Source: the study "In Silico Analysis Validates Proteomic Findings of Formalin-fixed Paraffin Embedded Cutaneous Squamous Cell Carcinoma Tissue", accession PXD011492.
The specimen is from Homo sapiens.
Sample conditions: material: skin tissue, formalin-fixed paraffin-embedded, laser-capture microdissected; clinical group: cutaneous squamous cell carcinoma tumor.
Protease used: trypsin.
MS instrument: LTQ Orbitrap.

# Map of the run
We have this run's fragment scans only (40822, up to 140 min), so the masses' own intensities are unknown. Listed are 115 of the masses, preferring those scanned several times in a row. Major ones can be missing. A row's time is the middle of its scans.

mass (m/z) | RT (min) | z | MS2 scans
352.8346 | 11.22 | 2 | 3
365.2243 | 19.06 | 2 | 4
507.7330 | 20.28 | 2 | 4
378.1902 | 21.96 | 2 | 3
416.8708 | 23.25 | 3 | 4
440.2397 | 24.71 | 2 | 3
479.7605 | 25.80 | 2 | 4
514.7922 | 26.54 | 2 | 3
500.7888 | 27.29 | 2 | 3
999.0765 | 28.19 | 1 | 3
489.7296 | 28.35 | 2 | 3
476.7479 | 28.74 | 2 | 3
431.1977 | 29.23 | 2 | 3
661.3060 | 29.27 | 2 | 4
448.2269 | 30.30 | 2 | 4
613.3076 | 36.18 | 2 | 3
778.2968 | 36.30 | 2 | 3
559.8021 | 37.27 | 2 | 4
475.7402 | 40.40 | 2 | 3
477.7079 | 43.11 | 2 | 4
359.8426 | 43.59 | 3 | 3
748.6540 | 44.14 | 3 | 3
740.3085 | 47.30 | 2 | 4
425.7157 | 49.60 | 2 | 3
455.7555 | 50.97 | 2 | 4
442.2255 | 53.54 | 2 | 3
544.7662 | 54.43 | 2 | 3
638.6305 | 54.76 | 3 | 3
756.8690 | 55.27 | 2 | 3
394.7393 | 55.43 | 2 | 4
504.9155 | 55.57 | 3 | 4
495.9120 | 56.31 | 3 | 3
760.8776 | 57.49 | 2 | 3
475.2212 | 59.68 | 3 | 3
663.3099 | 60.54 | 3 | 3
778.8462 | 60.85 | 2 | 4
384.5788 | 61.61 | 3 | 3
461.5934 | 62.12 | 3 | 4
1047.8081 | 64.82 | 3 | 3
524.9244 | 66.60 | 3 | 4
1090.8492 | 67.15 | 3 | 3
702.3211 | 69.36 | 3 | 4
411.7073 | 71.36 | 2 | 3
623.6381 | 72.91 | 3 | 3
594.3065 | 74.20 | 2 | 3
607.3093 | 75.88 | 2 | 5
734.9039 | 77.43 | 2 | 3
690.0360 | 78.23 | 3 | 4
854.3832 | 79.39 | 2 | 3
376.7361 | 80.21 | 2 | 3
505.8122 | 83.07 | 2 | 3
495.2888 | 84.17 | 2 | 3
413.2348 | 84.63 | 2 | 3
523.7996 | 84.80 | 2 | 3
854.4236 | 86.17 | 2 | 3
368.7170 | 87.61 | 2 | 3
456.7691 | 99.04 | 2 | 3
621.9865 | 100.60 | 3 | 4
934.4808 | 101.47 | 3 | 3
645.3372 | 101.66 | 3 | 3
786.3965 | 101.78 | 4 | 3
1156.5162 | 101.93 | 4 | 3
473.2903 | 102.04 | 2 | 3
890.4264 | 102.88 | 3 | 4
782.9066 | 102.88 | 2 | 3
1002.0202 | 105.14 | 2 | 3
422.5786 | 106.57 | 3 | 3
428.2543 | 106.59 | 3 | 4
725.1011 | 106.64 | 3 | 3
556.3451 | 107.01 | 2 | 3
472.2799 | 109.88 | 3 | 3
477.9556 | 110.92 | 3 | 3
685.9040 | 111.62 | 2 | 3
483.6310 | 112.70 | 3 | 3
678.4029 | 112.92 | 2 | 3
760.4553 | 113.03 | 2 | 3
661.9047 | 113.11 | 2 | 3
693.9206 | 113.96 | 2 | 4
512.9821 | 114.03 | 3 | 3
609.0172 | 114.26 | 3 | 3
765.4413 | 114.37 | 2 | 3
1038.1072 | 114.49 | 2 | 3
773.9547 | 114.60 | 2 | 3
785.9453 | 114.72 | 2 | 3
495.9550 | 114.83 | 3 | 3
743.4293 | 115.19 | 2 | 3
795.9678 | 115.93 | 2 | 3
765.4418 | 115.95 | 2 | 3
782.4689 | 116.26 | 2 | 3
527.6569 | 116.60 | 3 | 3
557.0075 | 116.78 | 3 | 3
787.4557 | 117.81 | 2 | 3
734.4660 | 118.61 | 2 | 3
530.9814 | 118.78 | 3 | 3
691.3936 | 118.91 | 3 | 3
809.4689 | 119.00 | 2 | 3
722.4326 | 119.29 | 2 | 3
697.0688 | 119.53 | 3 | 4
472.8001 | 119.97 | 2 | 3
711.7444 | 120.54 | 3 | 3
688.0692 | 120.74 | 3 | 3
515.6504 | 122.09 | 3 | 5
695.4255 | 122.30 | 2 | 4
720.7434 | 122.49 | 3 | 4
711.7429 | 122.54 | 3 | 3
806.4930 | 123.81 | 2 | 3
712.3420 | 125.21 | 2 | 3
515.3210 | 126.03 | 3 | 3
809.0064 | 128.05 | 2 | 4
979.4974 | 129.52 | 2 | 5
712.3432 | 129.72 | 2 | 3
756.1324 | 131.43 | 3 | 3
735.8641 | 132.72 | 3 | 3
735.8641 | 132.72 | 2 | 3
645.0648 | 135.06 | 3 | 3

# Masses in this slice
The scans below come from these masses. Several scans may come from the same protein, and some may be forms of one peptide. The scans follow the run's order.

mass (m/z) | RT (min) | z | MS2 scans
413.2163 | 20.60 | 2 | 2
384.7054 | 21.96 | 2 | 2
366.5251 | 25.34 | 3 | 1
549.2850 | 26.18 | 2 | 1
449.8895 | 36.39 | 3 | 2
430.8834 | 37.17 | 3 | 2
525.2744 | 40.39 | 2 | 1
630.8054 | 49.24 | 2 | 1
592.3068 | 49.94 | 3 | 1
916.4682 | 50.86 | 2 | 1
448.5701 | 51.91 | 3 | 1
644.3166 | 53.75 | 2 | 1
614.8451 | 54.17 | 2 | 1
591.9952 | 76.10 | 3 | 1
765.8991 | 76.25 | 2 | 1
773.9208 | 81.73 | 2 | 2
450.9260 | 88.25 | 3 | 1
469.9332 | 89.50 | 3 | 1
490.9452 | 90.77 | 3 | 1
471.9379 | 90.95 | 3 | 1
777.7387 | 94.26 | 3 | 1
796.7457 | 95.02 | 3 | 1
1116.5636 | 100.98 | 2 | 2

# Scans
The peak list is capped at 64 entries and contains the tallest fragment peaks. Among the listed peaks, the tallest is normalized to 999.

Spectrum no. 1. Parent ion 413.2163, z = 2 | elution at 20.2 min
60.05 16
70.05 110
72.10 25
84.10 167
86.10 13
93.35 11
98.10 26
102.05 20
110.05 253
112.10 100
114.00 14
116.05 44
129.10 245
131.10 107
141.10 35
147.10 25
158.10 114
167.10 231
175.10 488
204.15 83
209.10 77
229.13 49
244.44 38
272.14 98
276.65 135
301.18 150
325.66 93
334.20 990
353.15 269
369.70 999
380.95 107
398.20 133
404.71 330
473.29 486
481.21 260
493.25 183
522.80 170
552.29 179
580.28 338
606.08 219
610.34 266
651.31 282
Ranked matches: no confident match

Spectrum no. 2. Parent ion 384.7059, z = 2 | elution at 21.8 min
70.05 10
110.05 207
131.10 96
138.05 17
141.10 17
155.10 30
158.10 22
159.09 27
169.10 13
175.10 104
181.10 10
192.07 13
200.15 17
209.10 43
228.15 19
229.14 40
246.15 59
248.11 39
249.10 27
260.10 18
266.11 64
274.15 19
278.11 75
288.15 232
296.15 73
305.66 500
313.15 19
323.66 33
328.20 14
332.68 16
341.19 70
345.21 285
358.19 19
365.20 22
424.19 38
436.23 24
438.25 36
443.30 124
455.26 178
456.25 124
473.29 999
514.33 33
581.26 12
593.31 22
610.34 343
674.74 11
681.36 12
Ranked matches:
- SAHQVAR, 95%
Labelled peaks:
y2+	246.15
y4+	473.29
y5+	610.34
y6++	341.19
b4+	424.19
y2-H2O+	228.15
y3-NH3+	328.20
y4-NH3+	456.25
y5-NH3+	593.31
y6-NH3++	332.68
int AHQV	436.23

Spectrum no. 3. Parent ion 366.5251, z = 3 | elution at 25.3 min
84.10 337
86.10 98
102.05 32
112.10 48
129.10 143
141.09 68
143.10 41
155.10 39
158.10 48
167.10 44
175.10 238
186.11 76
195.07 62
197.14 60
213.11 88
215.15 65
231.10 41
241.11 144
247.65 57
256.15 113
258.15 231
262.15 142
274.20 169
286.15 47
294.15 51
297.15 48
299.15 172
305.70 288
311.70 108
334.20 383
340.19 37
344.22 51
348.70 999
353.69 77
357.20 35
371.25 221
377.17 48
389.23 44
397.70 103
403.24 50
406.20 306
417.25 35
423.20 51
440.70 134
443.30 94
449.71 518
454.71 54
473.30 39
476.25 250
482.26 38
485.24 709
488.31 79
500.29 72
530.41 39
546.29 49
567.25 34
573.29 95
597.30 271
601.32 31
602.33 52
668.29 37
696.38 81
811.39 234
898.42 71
Ranked matches:
- KASDVH(+57.02)EVR, 45%
- KASDVHE(+57.02)VR, 10%
Same sequence; the site is what is uncertain.
Labelled peaks for the first candidate:
y4+	597.30
y4++	299.15
y5+	696.38
y5++	348.70
y6+	811.39
y6++	406.20
y7+	898.42
y8++	485.24
y6-NH3++	397.70

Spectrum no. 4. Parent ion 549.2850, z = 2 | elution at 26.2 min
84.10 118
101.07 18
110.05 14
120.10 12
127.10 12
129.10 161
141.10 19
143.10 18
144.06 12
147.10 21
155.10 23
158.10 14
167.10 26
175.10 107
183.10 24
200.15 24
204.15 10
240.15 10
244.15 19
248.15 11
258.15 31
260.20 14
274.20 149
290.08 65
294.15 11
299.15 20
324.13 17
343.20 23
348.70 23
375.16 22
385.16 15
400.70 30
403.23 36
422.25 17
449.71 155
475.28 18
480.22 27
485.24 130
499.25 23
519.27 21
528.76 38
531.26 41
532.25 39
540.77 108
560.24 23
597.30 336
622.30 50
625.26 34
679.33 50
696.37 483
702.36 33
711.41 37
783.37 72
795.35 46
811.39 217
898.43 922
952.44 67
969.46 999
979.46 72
Ranked matches:
- KASDVH(+57.02)EVR, 70%
Labelled peaks:
y3+	403.23
y4+	597.30
y4++	299.15
y5+	696.37
y6+	811.39
y7+	898.43
y8+	969.46
y8++	485.24
y5-NH3+	679.33
y8-NH3+	952.44
prec-NH3++	540.77

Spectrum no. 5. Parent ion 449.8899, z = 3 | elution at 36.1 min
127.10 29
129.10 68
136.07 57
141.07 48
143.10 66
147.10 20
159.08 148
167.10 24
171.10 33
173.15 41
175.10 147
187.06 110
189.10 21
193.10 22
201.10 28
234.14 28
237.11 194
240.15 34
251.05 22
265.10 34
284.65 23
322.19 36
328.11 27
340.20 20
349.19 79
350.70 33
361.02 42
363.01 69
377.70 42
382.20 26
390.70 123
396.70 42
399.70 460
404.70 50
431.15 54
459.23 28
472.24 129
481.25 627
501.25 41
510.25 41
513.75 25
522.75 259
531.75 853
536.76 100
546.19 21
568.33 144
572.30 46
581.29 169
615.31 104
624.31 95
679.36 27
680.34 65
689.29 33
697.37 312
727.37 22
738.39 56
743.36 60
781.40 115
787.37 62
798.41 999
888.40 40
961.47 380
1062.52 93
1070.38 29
Ranked matches:
- DAVTYTEH(+57.02)AKR, 60%
- DAVTYTEHAK(+57.02)R, 10%
Same sequence; the site is what is uncertain.
Labelled peaks for the first candidate:
y4+	568.33
y5+	697.37
y5++	349.19
y6+	798.41
y7+	961.47
y7++	481.25
y8+	1062.52
y8++	531.75
y9++	581.29
y5-H2O+	679.36
y5-NH3+	680.34
y6-NH3+	781.40
y6-H2O++	390.70
y7-H2O++	472.24
y8-H2O++	522.75
y9-H2O++	572.30

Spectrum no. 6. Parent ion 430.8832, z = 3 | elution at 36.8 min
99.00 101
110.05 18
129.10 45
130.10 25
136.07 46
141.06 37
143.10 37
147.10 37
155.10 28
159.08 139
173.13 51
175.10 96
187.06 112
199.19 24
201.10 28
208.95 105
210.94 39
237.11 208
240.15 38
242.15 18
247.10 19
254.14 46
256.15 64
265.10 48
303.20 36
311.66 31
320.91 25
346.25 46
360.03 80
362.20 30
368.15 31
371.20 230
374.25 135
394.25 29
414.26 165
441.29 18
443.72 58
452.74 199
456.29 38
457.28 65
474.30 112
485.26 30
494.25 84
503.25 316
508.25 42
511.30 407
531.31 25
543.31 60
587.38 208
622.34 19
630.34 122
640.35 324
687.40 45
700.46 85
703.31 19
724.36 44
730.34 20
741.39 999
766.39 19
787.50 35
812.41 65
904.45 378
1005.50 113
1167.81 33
Ranked matches:
- DAVTYTEHAKR, 99%
Labelled peaks:
y3+	374.25
y4+	511.30
y5+	640.35
y6+	741.39
y6++	371.20
y7+	904.45
y8+	1005.50
y8++	503.25
y5-H2O+	622.34
y6-NH3+	724.36
y6-H2O++	362.20
y7-H2O++	443.72
y8-H2O++	494.25
int TEH	368.15

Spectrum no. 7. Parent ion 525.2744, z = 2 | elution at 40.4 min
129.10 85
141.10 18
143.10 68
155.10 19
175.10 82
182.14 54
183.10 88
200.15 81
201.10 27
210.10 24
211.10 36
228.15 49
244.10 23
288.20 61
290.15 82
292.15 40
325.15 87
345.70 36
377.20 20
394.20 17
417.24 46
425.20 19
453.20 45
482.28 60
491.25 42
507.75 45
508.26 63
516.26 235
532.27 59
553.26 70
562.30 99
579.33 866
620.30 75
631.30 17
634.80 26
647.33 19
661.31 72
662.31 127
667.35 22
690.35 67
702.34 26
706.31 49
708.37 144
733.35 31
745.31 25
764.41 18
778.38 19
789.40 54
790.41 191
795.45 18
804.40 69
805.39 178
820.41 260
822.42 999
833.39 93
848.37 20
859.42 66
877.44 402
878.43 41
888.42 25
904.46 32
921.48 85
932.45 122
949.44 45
Ranked matches:
- QVNEPH(+57.02)IR, 90%
Labelled peaks:
y2+	288.20
y3+	482.28
y4+	579.33
y5+	708.37
y6+	822.42
y7+	921.48
y4-NH3+	562.30
y5-H2O+	690.35
y6-H2O+	804.40
y6-NH3+	805.39
y7-NH3+	904.46
b2-NH3+	211.10
b4-H2O+	453.20
b6-NH3+	745.31
prec-H2O++	516.26

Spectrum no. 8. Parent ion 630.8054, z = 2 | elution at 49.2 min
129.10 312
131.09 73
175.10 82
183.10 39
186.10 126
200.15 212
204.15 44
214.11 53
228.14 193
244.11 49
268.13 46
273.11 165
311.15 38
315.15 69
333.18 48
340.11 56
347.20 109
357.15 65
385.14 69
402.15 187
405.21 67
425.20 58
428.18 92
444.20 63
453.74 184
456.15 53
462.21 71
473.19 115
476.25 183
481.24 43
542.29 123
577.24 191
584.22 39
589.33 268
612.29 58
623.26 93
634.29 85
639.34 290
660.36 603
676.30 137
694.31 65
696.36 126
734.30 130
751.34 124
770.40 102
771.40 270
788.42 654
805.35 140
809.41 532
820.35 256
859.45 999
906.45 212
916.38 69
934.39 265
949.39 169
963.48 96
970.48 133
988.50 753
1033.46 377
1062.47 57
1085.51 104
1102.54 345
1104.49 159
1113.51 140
Ranked matches:
- (+57.02)-TNEAQAIETAR, 85%
Labelled peaks:
y3+	347.20
y4+	476.25
y5+	589.33
y6+	660.36
y7+	788.42
y8+	859.45
y9+	988.50
y10+	1102.54
b3+	402.15
b4+	473.19
y7-H2O+	770.40
y7-NH3+	771.40
y9-H2O+	970.48
y10-NH3+	1085.51
b3-NH3+	385.14
b5-NH3+	584.22

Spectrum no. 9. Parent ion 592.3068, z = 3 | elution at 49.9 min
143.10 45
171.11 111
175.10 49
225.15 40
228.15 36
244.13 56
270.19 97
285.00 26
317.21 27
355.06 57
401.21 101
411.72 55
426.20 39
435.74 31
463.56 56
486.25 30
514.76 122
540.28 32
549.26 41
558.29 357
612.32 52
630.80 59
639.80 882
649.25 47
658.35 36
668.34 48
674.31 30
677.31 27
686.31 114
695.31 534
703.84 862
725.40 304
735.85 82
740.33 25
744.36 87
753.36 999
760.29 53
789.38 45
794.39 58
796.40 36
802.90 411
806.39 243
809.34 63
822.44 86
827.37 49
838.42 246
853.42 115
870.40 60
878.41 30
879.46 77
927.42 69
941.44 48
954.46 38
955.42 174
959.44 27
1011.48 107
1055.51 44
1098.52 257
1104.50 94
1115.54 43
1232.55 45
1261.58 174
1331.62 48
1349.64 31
Ranked matches:
- VAVVQYSGTGQQRPER, 99%
Labelled peaks:
y3+	401.21
y8++	486.25
y9++	514.76
y10+	1115.54
y10++	558.29
y11++	639.80
y12++	703.84
y13++	753.36
y14++	802.90
y15++	838.42
y4-NH3+	540.28
y5-NH3+	668.34
y6-NH3+	796.40
y7-NH3+	853.42
y8-NH3+	954.46
y9-NH3+	1011.48
y10-NH3+	1098.52
y11-NH3+	1261.58
y11-H2O++	630.80
y12-NH3++	695.31
y13-H2O++	744.36
y14-NH3++	794.39

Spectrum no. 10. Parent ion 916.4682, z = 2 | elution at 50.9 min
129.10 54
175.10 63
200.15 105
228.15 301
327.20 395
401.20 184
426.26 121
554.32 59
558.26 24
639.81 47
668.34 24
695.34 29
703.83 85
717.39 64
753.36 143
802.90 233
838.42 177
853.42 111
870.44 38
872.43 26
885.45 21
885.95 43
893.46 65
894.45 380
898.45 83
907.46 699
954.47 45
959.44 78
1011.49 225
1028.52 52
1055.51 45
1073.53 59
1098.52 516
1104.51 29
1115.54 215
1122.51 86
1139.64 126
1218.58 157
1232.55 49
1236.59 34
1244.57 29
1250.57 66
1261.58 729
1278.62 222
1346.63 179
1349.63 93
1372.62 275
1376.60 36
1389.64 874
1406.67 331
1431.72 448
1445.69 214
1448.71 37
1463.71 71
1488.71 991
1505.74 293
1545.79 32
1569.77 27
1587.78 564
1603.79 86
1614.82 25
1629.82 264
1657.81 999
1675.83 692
Against scan 9, the neutral mass is about 57.02 Da heavier. Recurring here: that scan's y10+, y11++, y12++, y13++, y14++ and y15++.
Ranked matches:
- (+57.02)-VAVVQYSGTGQQRPER, 85%
Labelled peaks:
y7+	870.44
y9+	1028.52
y10+	1115.54
y11+	1278.62
y11++	639.81
y12+	1406.67
y12++	703.83
y13+	1505.74
y13++	753.36
y14++	802.90
y15+	1675.83
y15++	838.42
b3+	327.20
b4+	426.26
b5+	554.32
b6+	717.39
b13+	1431.72
b15+	1657.81
y5-NH3+	668.34
y7-NH3+	853.42
y8-NH3+	954.47
y9-NH3+	1011.49
y10-NH3+	1098.52
y11-NH3+	1261.58
y12-NH3+	1389.64
y13-NH3+	1488.71
y14-NH3+	1587.78
a1+	129.10
a15+	1629.82
prec-H2O++	907.46

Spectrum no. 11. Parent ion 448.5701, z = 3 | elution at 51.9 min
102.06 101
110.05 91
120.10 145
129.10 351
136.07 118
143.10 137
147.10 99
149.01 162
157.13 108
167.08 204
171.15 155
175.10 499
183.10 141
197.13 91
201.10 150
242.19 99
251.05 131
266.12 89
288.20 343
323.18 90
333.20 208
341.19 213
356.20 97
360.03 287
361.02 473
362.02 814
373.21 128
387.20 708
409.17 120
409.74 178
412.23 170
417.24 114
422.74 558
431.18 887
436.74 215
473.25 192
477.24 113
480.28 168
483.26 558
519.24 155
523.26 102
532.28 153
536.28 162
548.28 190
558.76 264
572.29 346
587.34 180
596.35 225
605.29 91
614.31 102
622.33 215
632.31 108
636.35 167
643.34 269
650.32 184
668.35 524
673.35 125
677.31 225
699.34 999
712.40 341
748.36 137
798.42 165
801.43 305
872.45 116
Ranked matches:
- KSNFAEALAAH(+57.02)K, 40%
Labelled peaks:
y2+	341.19
y3+	412.23
y4+	483.26
y5+	596.35
b4+	477.24
b5+	548.28
b6+	677.31
b7+	748.36

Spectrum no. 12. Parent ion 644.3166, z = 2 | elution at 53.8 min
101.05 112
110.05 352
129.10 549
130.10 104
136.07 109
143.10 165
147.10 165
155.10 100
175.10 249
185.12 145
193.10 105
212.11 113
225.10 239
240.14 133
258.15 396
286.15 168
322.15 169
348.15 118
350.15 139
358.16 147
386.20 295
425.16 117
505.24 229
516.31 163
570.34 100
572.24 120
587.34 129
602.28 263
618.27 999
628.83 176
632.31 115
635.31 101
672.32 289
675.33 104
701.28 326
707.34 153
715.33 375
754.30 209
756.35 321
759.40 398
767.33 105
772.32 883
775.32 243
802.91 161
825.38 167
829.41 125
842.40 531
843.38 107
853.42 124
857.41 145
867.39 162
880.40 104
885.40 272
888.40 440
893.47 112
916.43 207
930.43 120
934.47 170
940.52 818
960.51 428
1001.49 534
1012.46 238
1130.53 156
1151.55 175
Ranked matches:
- HSEAFEALQQK, 98%
Labelled peaks:
y4+	516.31
y5+	587.34
b2+	225.10
b5+	572.24
b6+	701.28
b7+	772.32
b8+	885.40
y3-NH3+	386.20
b7-H2O+	754.30
b8-H2O+	867.39
a8+	857.41
prec-H2O++	635.31
int EAF	348.15

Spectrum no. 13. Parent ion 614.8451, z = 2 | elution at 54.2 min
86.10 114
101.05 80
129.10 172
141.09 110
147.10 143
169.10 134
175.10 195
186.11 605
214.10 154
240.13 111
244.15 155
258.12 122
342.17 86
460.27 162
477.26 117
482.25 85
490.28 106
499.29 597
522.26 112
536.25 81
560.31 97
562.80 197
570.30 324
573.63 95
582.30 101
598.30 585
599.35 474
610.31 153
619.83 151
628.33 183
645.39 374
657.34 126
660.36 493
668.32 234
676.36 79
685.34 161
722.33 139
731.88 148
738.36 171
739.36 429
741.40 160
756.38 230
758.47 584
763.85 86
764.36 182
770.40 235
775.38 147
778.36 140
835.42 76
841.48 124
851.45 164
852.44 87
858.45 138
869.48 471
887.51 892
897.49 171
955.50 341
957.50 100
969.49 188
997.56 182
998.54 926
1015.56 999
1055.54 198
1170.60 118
Ranked matches:
- NVQELK(+57.02)EAIK, 65%
- NVQELKE(+57.02)AIK, 5%
Same sequence; the site is what is uncertain.
Labelled peaks for the first candidate:
y4+	460.27
y5+	645.39
y6+	758.47
y7+	887.51
y8+	1015.56
b3+	342.17
b8+	969.49
y8-H2O+	997.56
y8-NH3+	998.54
y8-H2O++	499.29
Imm-L/I	86.10

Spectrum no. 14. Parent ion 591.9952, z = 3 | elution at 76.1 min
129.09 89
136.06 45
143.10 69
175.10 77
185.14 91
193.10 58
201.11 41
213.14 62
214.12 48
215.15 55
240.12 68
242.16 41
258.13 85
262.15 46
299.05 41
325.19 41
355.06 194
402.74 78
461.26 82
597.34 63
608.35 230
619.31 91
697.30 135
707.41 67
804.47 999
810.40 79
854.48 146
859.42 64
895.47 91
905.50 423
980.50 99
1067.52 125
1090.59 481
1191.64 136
Ranked matches:
- VLEQLTGQTPVFSKAR, 90%
Labelled peaks:
y5+	608.35
y6+	707.41
y7+	804.47
y8+	905.50
y10+	1090.59
y11+	1191.64

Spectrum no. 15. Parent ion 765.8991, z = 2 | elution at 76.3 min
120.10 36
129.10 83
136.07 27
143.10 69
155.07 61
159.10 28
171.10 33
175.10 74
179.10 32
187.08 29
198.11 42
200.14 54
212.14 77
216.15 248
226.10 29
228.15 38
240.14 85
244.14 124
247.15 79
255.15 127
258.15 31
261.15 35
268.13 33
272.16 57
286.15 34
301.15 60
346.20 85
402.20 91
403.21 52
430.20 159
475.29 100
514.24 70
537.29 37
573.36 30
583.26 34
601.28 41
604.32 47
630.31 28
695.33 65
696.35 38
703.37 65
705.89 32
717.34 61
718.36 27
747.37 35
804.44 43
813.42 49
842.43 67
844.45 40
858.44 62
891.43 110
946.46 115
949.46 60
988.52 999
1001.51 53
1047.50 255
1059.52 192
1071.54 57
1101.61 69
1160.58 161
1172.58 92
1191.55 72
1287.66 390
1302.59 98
Ranked matches:
- (+57.02)-SVGELPSTVESLQK, 75%
Labelled peaks:
y4+	475.29
y5+	604.32
y7+	804.44
y9+	988.52
y10+	1101.61
y12+	1287.66
b3+	301.15
b4+	430.20
int PSTVES	601.28

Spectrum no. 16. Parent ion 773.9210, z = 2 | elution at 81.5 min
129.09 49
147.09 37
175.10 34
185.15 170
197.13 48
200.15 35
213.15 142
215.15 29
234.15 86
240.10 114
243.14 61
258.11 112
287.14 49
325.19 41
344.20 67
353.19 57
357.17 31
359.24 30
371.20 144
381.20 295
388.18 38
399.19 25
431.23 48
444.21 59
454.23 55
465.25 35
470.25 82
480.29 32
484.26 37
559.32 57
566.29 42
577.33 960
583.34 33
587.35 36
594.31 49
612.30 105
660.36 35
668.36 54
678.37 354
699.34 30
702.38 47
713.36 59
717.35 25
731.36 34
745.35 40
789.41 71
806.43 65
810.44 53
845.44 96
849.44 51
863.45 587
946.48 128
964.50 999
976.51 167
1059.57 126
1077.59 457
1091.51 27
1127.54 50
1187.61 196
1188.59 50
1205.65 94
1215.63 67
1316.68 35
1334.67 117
Against scan 14, the neutral mass is about 227.14 Da lighter. Moved by the same mass: that scan's y5+ to 381.20 (y3+ here), y7+ to 577.33 (y5+ here), y8+ to 678.37 (y6+ here), y10+ to 863.45 (y8+ here), y11+ to 964.50 (y9+ here).
Ranked matches:
- VLEQLTGQTPVFSK, 99%
Labelled peaks:
y3+	381.20
y5+	577.33
y6+	678.37
y7+	806.43
y8+	863.45
y9+	964.50
y10+	1077.59
y11+	1205.65
y12+	1334.67
b4+	470.25
b5+	583.34
y5-H2O+	559.32
y6-H2O+	660.36
y7-NH3+	789.41
y8-H2O+	845.44
y9-H2O+	946.48
y10-H2O+	1059.57
y11-H2O+	1187.61
y11-NH3+	1188.59
y11-H2O++	594.31
y12-H2O+	1316.68
int PVFS	431.23

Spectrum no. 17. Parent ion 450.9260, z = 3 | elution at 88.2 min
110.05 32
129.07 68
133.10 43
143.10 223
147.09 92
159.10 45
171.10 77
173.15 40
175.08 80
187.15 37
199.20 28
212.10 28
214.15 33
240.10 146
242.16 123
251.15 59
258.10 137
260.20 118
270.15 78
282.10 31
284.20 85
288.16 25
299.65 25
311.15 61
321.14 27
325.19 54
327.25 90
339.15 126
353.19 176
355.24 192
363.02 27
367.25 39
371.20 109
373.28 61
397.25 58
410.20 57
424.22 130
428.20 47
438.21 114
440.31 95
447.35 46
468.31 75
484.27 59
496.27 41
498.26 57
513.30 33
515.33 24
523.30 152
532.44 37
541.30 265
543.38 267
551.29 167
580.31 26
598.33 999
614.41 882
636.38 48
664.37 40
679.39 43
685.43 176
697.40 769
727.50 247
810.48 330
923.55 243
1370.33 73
Ranked matches:
- GLEQLLVGGSHLK, 99%
Labelled peaks:
y2+	260.20
y6+	598.33
y7+	697.40
y9+	923.55
b5+	541.30
b8+	810.48
y6-H2O+	580.31
y7-H2O+	679.39
b4-H2O+	410.20
b5-H2O+	523.30
b6-H2O+	636.38
a5+	513.30

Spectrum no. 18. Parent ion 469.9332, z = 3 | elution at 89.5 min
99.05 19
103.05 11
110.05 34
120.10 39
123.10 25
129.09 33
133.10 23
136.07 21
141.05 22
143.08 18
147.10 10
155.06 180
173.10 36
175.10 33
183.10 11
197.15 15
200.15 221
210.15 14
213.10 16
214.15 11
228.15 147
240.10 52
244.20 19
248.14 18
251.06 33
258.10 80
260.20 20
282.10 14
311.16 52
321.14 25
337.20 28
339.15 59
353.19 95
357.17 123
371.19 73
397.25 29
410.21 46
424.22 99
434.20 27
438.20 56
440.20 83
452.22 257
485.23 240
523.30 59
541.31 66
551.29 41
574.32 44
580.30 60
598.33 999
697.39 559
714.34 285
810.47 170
Compared with scan 17, the neutral mass is about 57.02 Da heavier. The peaks in common include scan 17's y2+ and y7+. Moved by the same mass: that scan's b5+ to 598.33.
Ranked matches:
- (+57.02)-GLEQLLVGGSHLK, 75%
Labelled peaks:
y2+	260.20
y3+	397.25
y5+	541.31
y7+	697.39
b3+	357.17
b4+	485.23
b5+	598.33
b7+	810.47
y5-H2O+	523.30
b5-H2O+	580.30
int LEQ	371.19

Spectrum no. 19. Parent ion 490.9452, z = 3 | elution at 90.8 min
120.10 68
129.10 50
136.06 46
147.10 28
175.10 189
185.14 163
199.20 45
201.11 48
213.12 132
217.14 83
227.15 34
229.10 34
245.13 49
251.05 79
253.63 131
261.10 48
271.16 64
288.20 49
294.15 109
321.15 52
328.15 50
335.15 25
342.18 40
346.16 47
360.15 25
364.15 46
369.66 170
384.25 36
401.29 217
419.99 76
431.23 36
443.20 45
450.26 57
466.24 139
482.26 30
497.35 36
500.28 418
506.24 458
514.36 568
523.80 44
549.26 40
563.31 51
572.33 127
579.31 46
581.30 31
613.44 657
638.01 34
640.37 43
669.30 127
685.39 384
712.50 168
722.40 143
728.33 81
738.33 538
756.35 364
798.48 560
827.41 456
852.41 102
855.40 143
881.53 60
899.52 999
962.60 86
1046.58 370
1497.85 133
Ranked matches:
- VLDPFTIK(+57.02)PLDR, 75%
Labelled peaks:
y4+	500.28
y5+	685.39
y6+	798.48
y7+	899.52
y7++	450.26
y8+	1046.58
y8++	523.80
y9++	572.33
y7-H2O+	881.53
y9-H2O++	563.31
int DPF	360.15

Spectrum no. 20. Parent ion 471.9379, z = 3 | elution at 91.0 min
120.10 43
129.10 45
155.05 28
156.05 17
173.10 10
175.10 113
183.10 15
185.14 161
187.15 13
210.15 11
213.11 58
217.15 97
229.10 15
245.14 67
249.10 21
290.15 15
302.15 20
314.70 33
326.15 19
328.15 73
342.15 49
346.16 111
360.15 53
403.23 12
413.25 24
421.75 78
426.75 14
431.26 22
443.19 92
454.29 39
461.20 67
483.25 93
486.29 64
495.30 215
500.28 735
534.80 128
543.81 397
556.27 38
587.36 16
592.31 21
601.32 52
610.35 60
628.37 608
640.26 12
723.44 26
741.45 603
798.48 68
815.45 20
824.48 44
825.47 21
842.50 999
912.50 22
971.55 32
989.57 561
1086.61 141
Ranked matches:
- VLDPFTIKPLDR, 99%
Labelled peaks:
y2+	290.15
y3+	403.23
y4+	500.28
y5+	628.37
y6+	741.45
y7+	842.50
y7++	421.75
y8+	989.57
y8++	495.30
y9+	1086.61
y9++	543.81
y10++	601.32
y4-NH3+	483.25
y5-H2O+	610.35
y6-H2O+	723.44
y7-H2O+	824.48
y7-NH3+	825.47
y7-NH3++	413.25
y8-H2O+	971.55
y8-H2O++	486.29
y9-H2O++	534.80
int DPFT	461.20

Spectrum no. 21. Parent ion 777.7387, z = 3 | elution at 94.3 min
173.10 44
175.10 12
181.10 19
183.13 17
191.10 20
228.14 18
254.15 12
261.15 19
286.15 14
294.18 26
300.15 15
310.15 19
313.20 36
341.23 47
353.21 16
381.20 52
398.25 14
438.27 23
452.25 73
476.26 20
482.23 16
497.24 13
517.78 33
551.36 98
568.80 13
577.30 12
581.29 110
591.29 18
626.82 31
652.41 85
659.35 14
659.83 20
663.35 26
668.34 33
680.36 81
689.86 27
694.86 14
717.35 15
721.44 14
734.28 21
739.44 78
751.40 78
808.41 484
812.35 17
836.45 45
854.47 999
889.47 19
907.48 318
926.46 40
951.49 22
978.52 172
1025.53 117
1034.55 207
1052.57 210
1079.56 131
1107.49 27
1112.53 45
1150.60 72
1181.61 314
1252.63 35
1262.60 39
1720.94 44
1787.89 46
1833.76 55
Ranked matches:
- RLAPITSDPTEATAVGAVEASFK, 99%
Labelled peaks:
y2+	294.18
y3+	381.20
y4+	452.25
y5+	581.29
y6+	680.36
y7+	751.40
y8+	808.41
y9+	907.48
y10+	978.52
y11+	1079.56
y12+	1150.60
b3+	341.23
b5+	551.36
b6+	652.41
b7+	739.44
b8+	854.47
b9++	476.26
b10+	1052.57
b11+	1181.61
b12+	1252.63
b12++	626.82
y9-H2O+	889.47
y13-NH3+	1262.60
b7-H2O+	721.44
b8-H2O+	836.45
b10-H2O+	1034.55
b10-H2O++	517.78
b13-H2O++	668.34
int AVE	300.15

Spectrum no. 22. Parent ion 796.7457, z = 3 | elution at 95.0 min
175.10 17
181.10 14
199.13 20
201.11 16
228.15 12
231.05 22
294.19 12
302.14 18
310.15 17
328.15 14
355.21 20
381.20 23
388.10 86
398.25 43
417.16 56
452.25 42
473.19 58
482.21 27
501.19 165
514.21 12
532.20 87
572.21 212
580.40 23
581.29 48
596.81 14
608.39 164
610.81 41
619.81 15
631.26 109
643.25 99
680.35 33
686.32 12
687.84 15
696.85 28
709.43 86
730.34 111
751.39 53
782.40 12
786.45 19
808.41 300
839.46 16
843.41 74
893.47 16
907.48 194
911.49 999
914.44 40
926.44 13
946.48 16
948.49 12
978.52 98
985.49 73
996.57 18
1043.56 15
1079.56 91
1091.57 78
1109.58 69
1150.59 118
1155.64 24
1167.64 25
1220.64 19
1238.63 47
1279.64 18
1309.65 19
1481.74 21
Relative to scan 21, the neutral mass is about 57.02 Da heavier. Recurring here: that scan's y5+, y6+, y7+, y8+, y9+, y10+, y11+ and y12+. Shifted by that mass: that scan's b3+ to 398.25, b5+ to 608.39, b6+ to 709.43, b8+ to 911.49, b10+ to 1109.58.
Ranked matches:
- (+57.02)-RLAPITSDPTEATAVGAVEASFK, 70%
Labelled peaks:
y2+	294.19
y3+	381.20
y4+	452.25
y5+	581.29
y6+	680.35
y7+	751.39
y8+	808.41
y9+	907.48
y10+	978.52
y11+	1079.56
y12+	1150.59
y13+	1279.64
b3+	398.25
b5+	608.39
b6+	709.43
b6++	355.21
b8+	911.49
b10+	1109.58
b11+	1238.63
b11++	619.81
b12+	1309.65
b14+	1481.74
b8-H2O+	893.47
b10-H2O+	1091.57
b11-H2O+	1220.64
b11-H2O++	610.81
b13-H2O++	696.85
b15-NH3++	782.40
int PTE	328.15

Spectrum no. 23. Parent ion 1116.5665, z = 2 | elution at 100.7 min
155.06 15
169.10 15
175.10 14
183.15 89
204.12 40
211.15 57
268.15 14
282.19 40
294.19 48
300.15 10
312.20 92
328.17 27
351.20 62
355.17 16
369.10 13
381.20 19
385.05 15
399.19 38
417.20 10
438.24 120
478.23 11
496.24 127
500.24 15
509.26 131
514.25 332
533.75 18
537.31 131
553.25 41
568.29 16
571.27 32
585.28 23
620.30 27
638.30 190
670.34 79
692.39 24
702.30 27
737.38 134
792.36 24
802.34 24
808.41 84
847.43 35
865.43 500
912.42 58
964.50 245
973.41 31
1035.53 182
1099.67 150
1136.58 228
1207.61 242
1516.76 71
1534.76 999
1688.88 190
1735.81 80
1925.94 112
Ranked matches: unknown

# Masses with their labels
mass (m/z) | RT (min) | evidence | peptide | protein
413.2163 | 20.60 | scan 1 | unassigned | -
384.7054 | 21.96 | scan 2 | SAHQVAR | PKM
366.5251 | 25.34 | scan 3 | KASDVH(+57.02)EVR (only a guess) | PKM, if the peptide is right
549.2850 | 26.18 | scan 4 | KASDVH(+57.02)EVR (uncertain) | PKM, if the peptide is right
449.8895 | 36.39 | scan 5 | DAVTYTEH(+57.02)AKR (uncertain) | H4C1, if the peptide is right
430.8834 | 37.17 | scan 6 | DAVTYTEHAKR | H4C1
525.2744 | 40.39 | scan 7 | QVNEPH(+57.02)IR | COL6A1
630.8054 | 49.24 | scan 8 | (+57.02)-TNEAQAIETAR | UBE2N (or a close relative)
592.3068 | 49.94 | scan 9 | VAVVQYSGTGQQRPER | COL6A1
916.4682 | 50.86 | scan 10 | (+57.02)-VAVVQYSGTGQQRPER | COL6A1
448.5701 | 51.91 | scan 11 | KSNFAEALAAH(+57.02)K (only a guess) | P4HB, if the peptide is right
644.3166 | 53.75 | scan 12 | HSEAFEALQQK | CKAP4
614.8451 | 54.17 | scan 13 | NVQELK(+57.02)EAIK (uncertain) | COL6A1, if the peptide is right
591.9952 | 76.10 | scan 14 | VLEQLTGQTPVFSKAR | RPL11
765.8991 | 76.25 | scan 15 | (+57.02)-SVGELPSTVESLQK (uncertain) | CKAP4, if the peptide is right
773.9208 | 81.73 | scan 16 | VLEQLTGQTPVFSK | RPL11
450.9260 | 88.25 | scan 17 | GLEQLLVGGSHLK | COL6A1
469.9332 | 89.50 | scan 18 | (+57.02)-GLEQLLVGGSHLK (uncertain) | COL6A1, if the peptide is right
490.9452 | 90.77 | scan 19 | VLDPFTIK(+57.02)PLDR (uncertain) | TKT, if the peptide is right
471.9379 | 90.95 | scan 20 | VLDPFTIKPLDR | TKT
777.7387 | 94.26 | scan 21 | RLAPITSDPTEATAVGAVEASFK | PKM
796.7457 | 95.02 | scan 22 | (+57.02)-RLAPITSDPTEATAVGAVEASFK (uncertain) | PKM, if the peptide is right
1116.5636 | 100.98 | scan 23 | unassigned | -

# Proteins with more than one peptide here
- Scans 2 and 21: 2 peptides of Pyruvate kinase PKM (PKM, P14618). These scans cover residues 400-422 and 437-443 of its 531 residues. Scans 3, 4 and 22 may belong here too.
- Scans 7, 9, 10 and 17: 3 peptides of Collagen alpha-1(VI) chain (COL6A1, P12109). These scans cover residues 136-148, 873-888 and 977-984 of its 1028 residues. Scans 13 and 18 may belong here too.
- Scans 14 and 16: 2 peptides of Large ribosomal subunit protein uL5 (RPL11, P62913). These scans cover residues 39-54 of its 178 residues.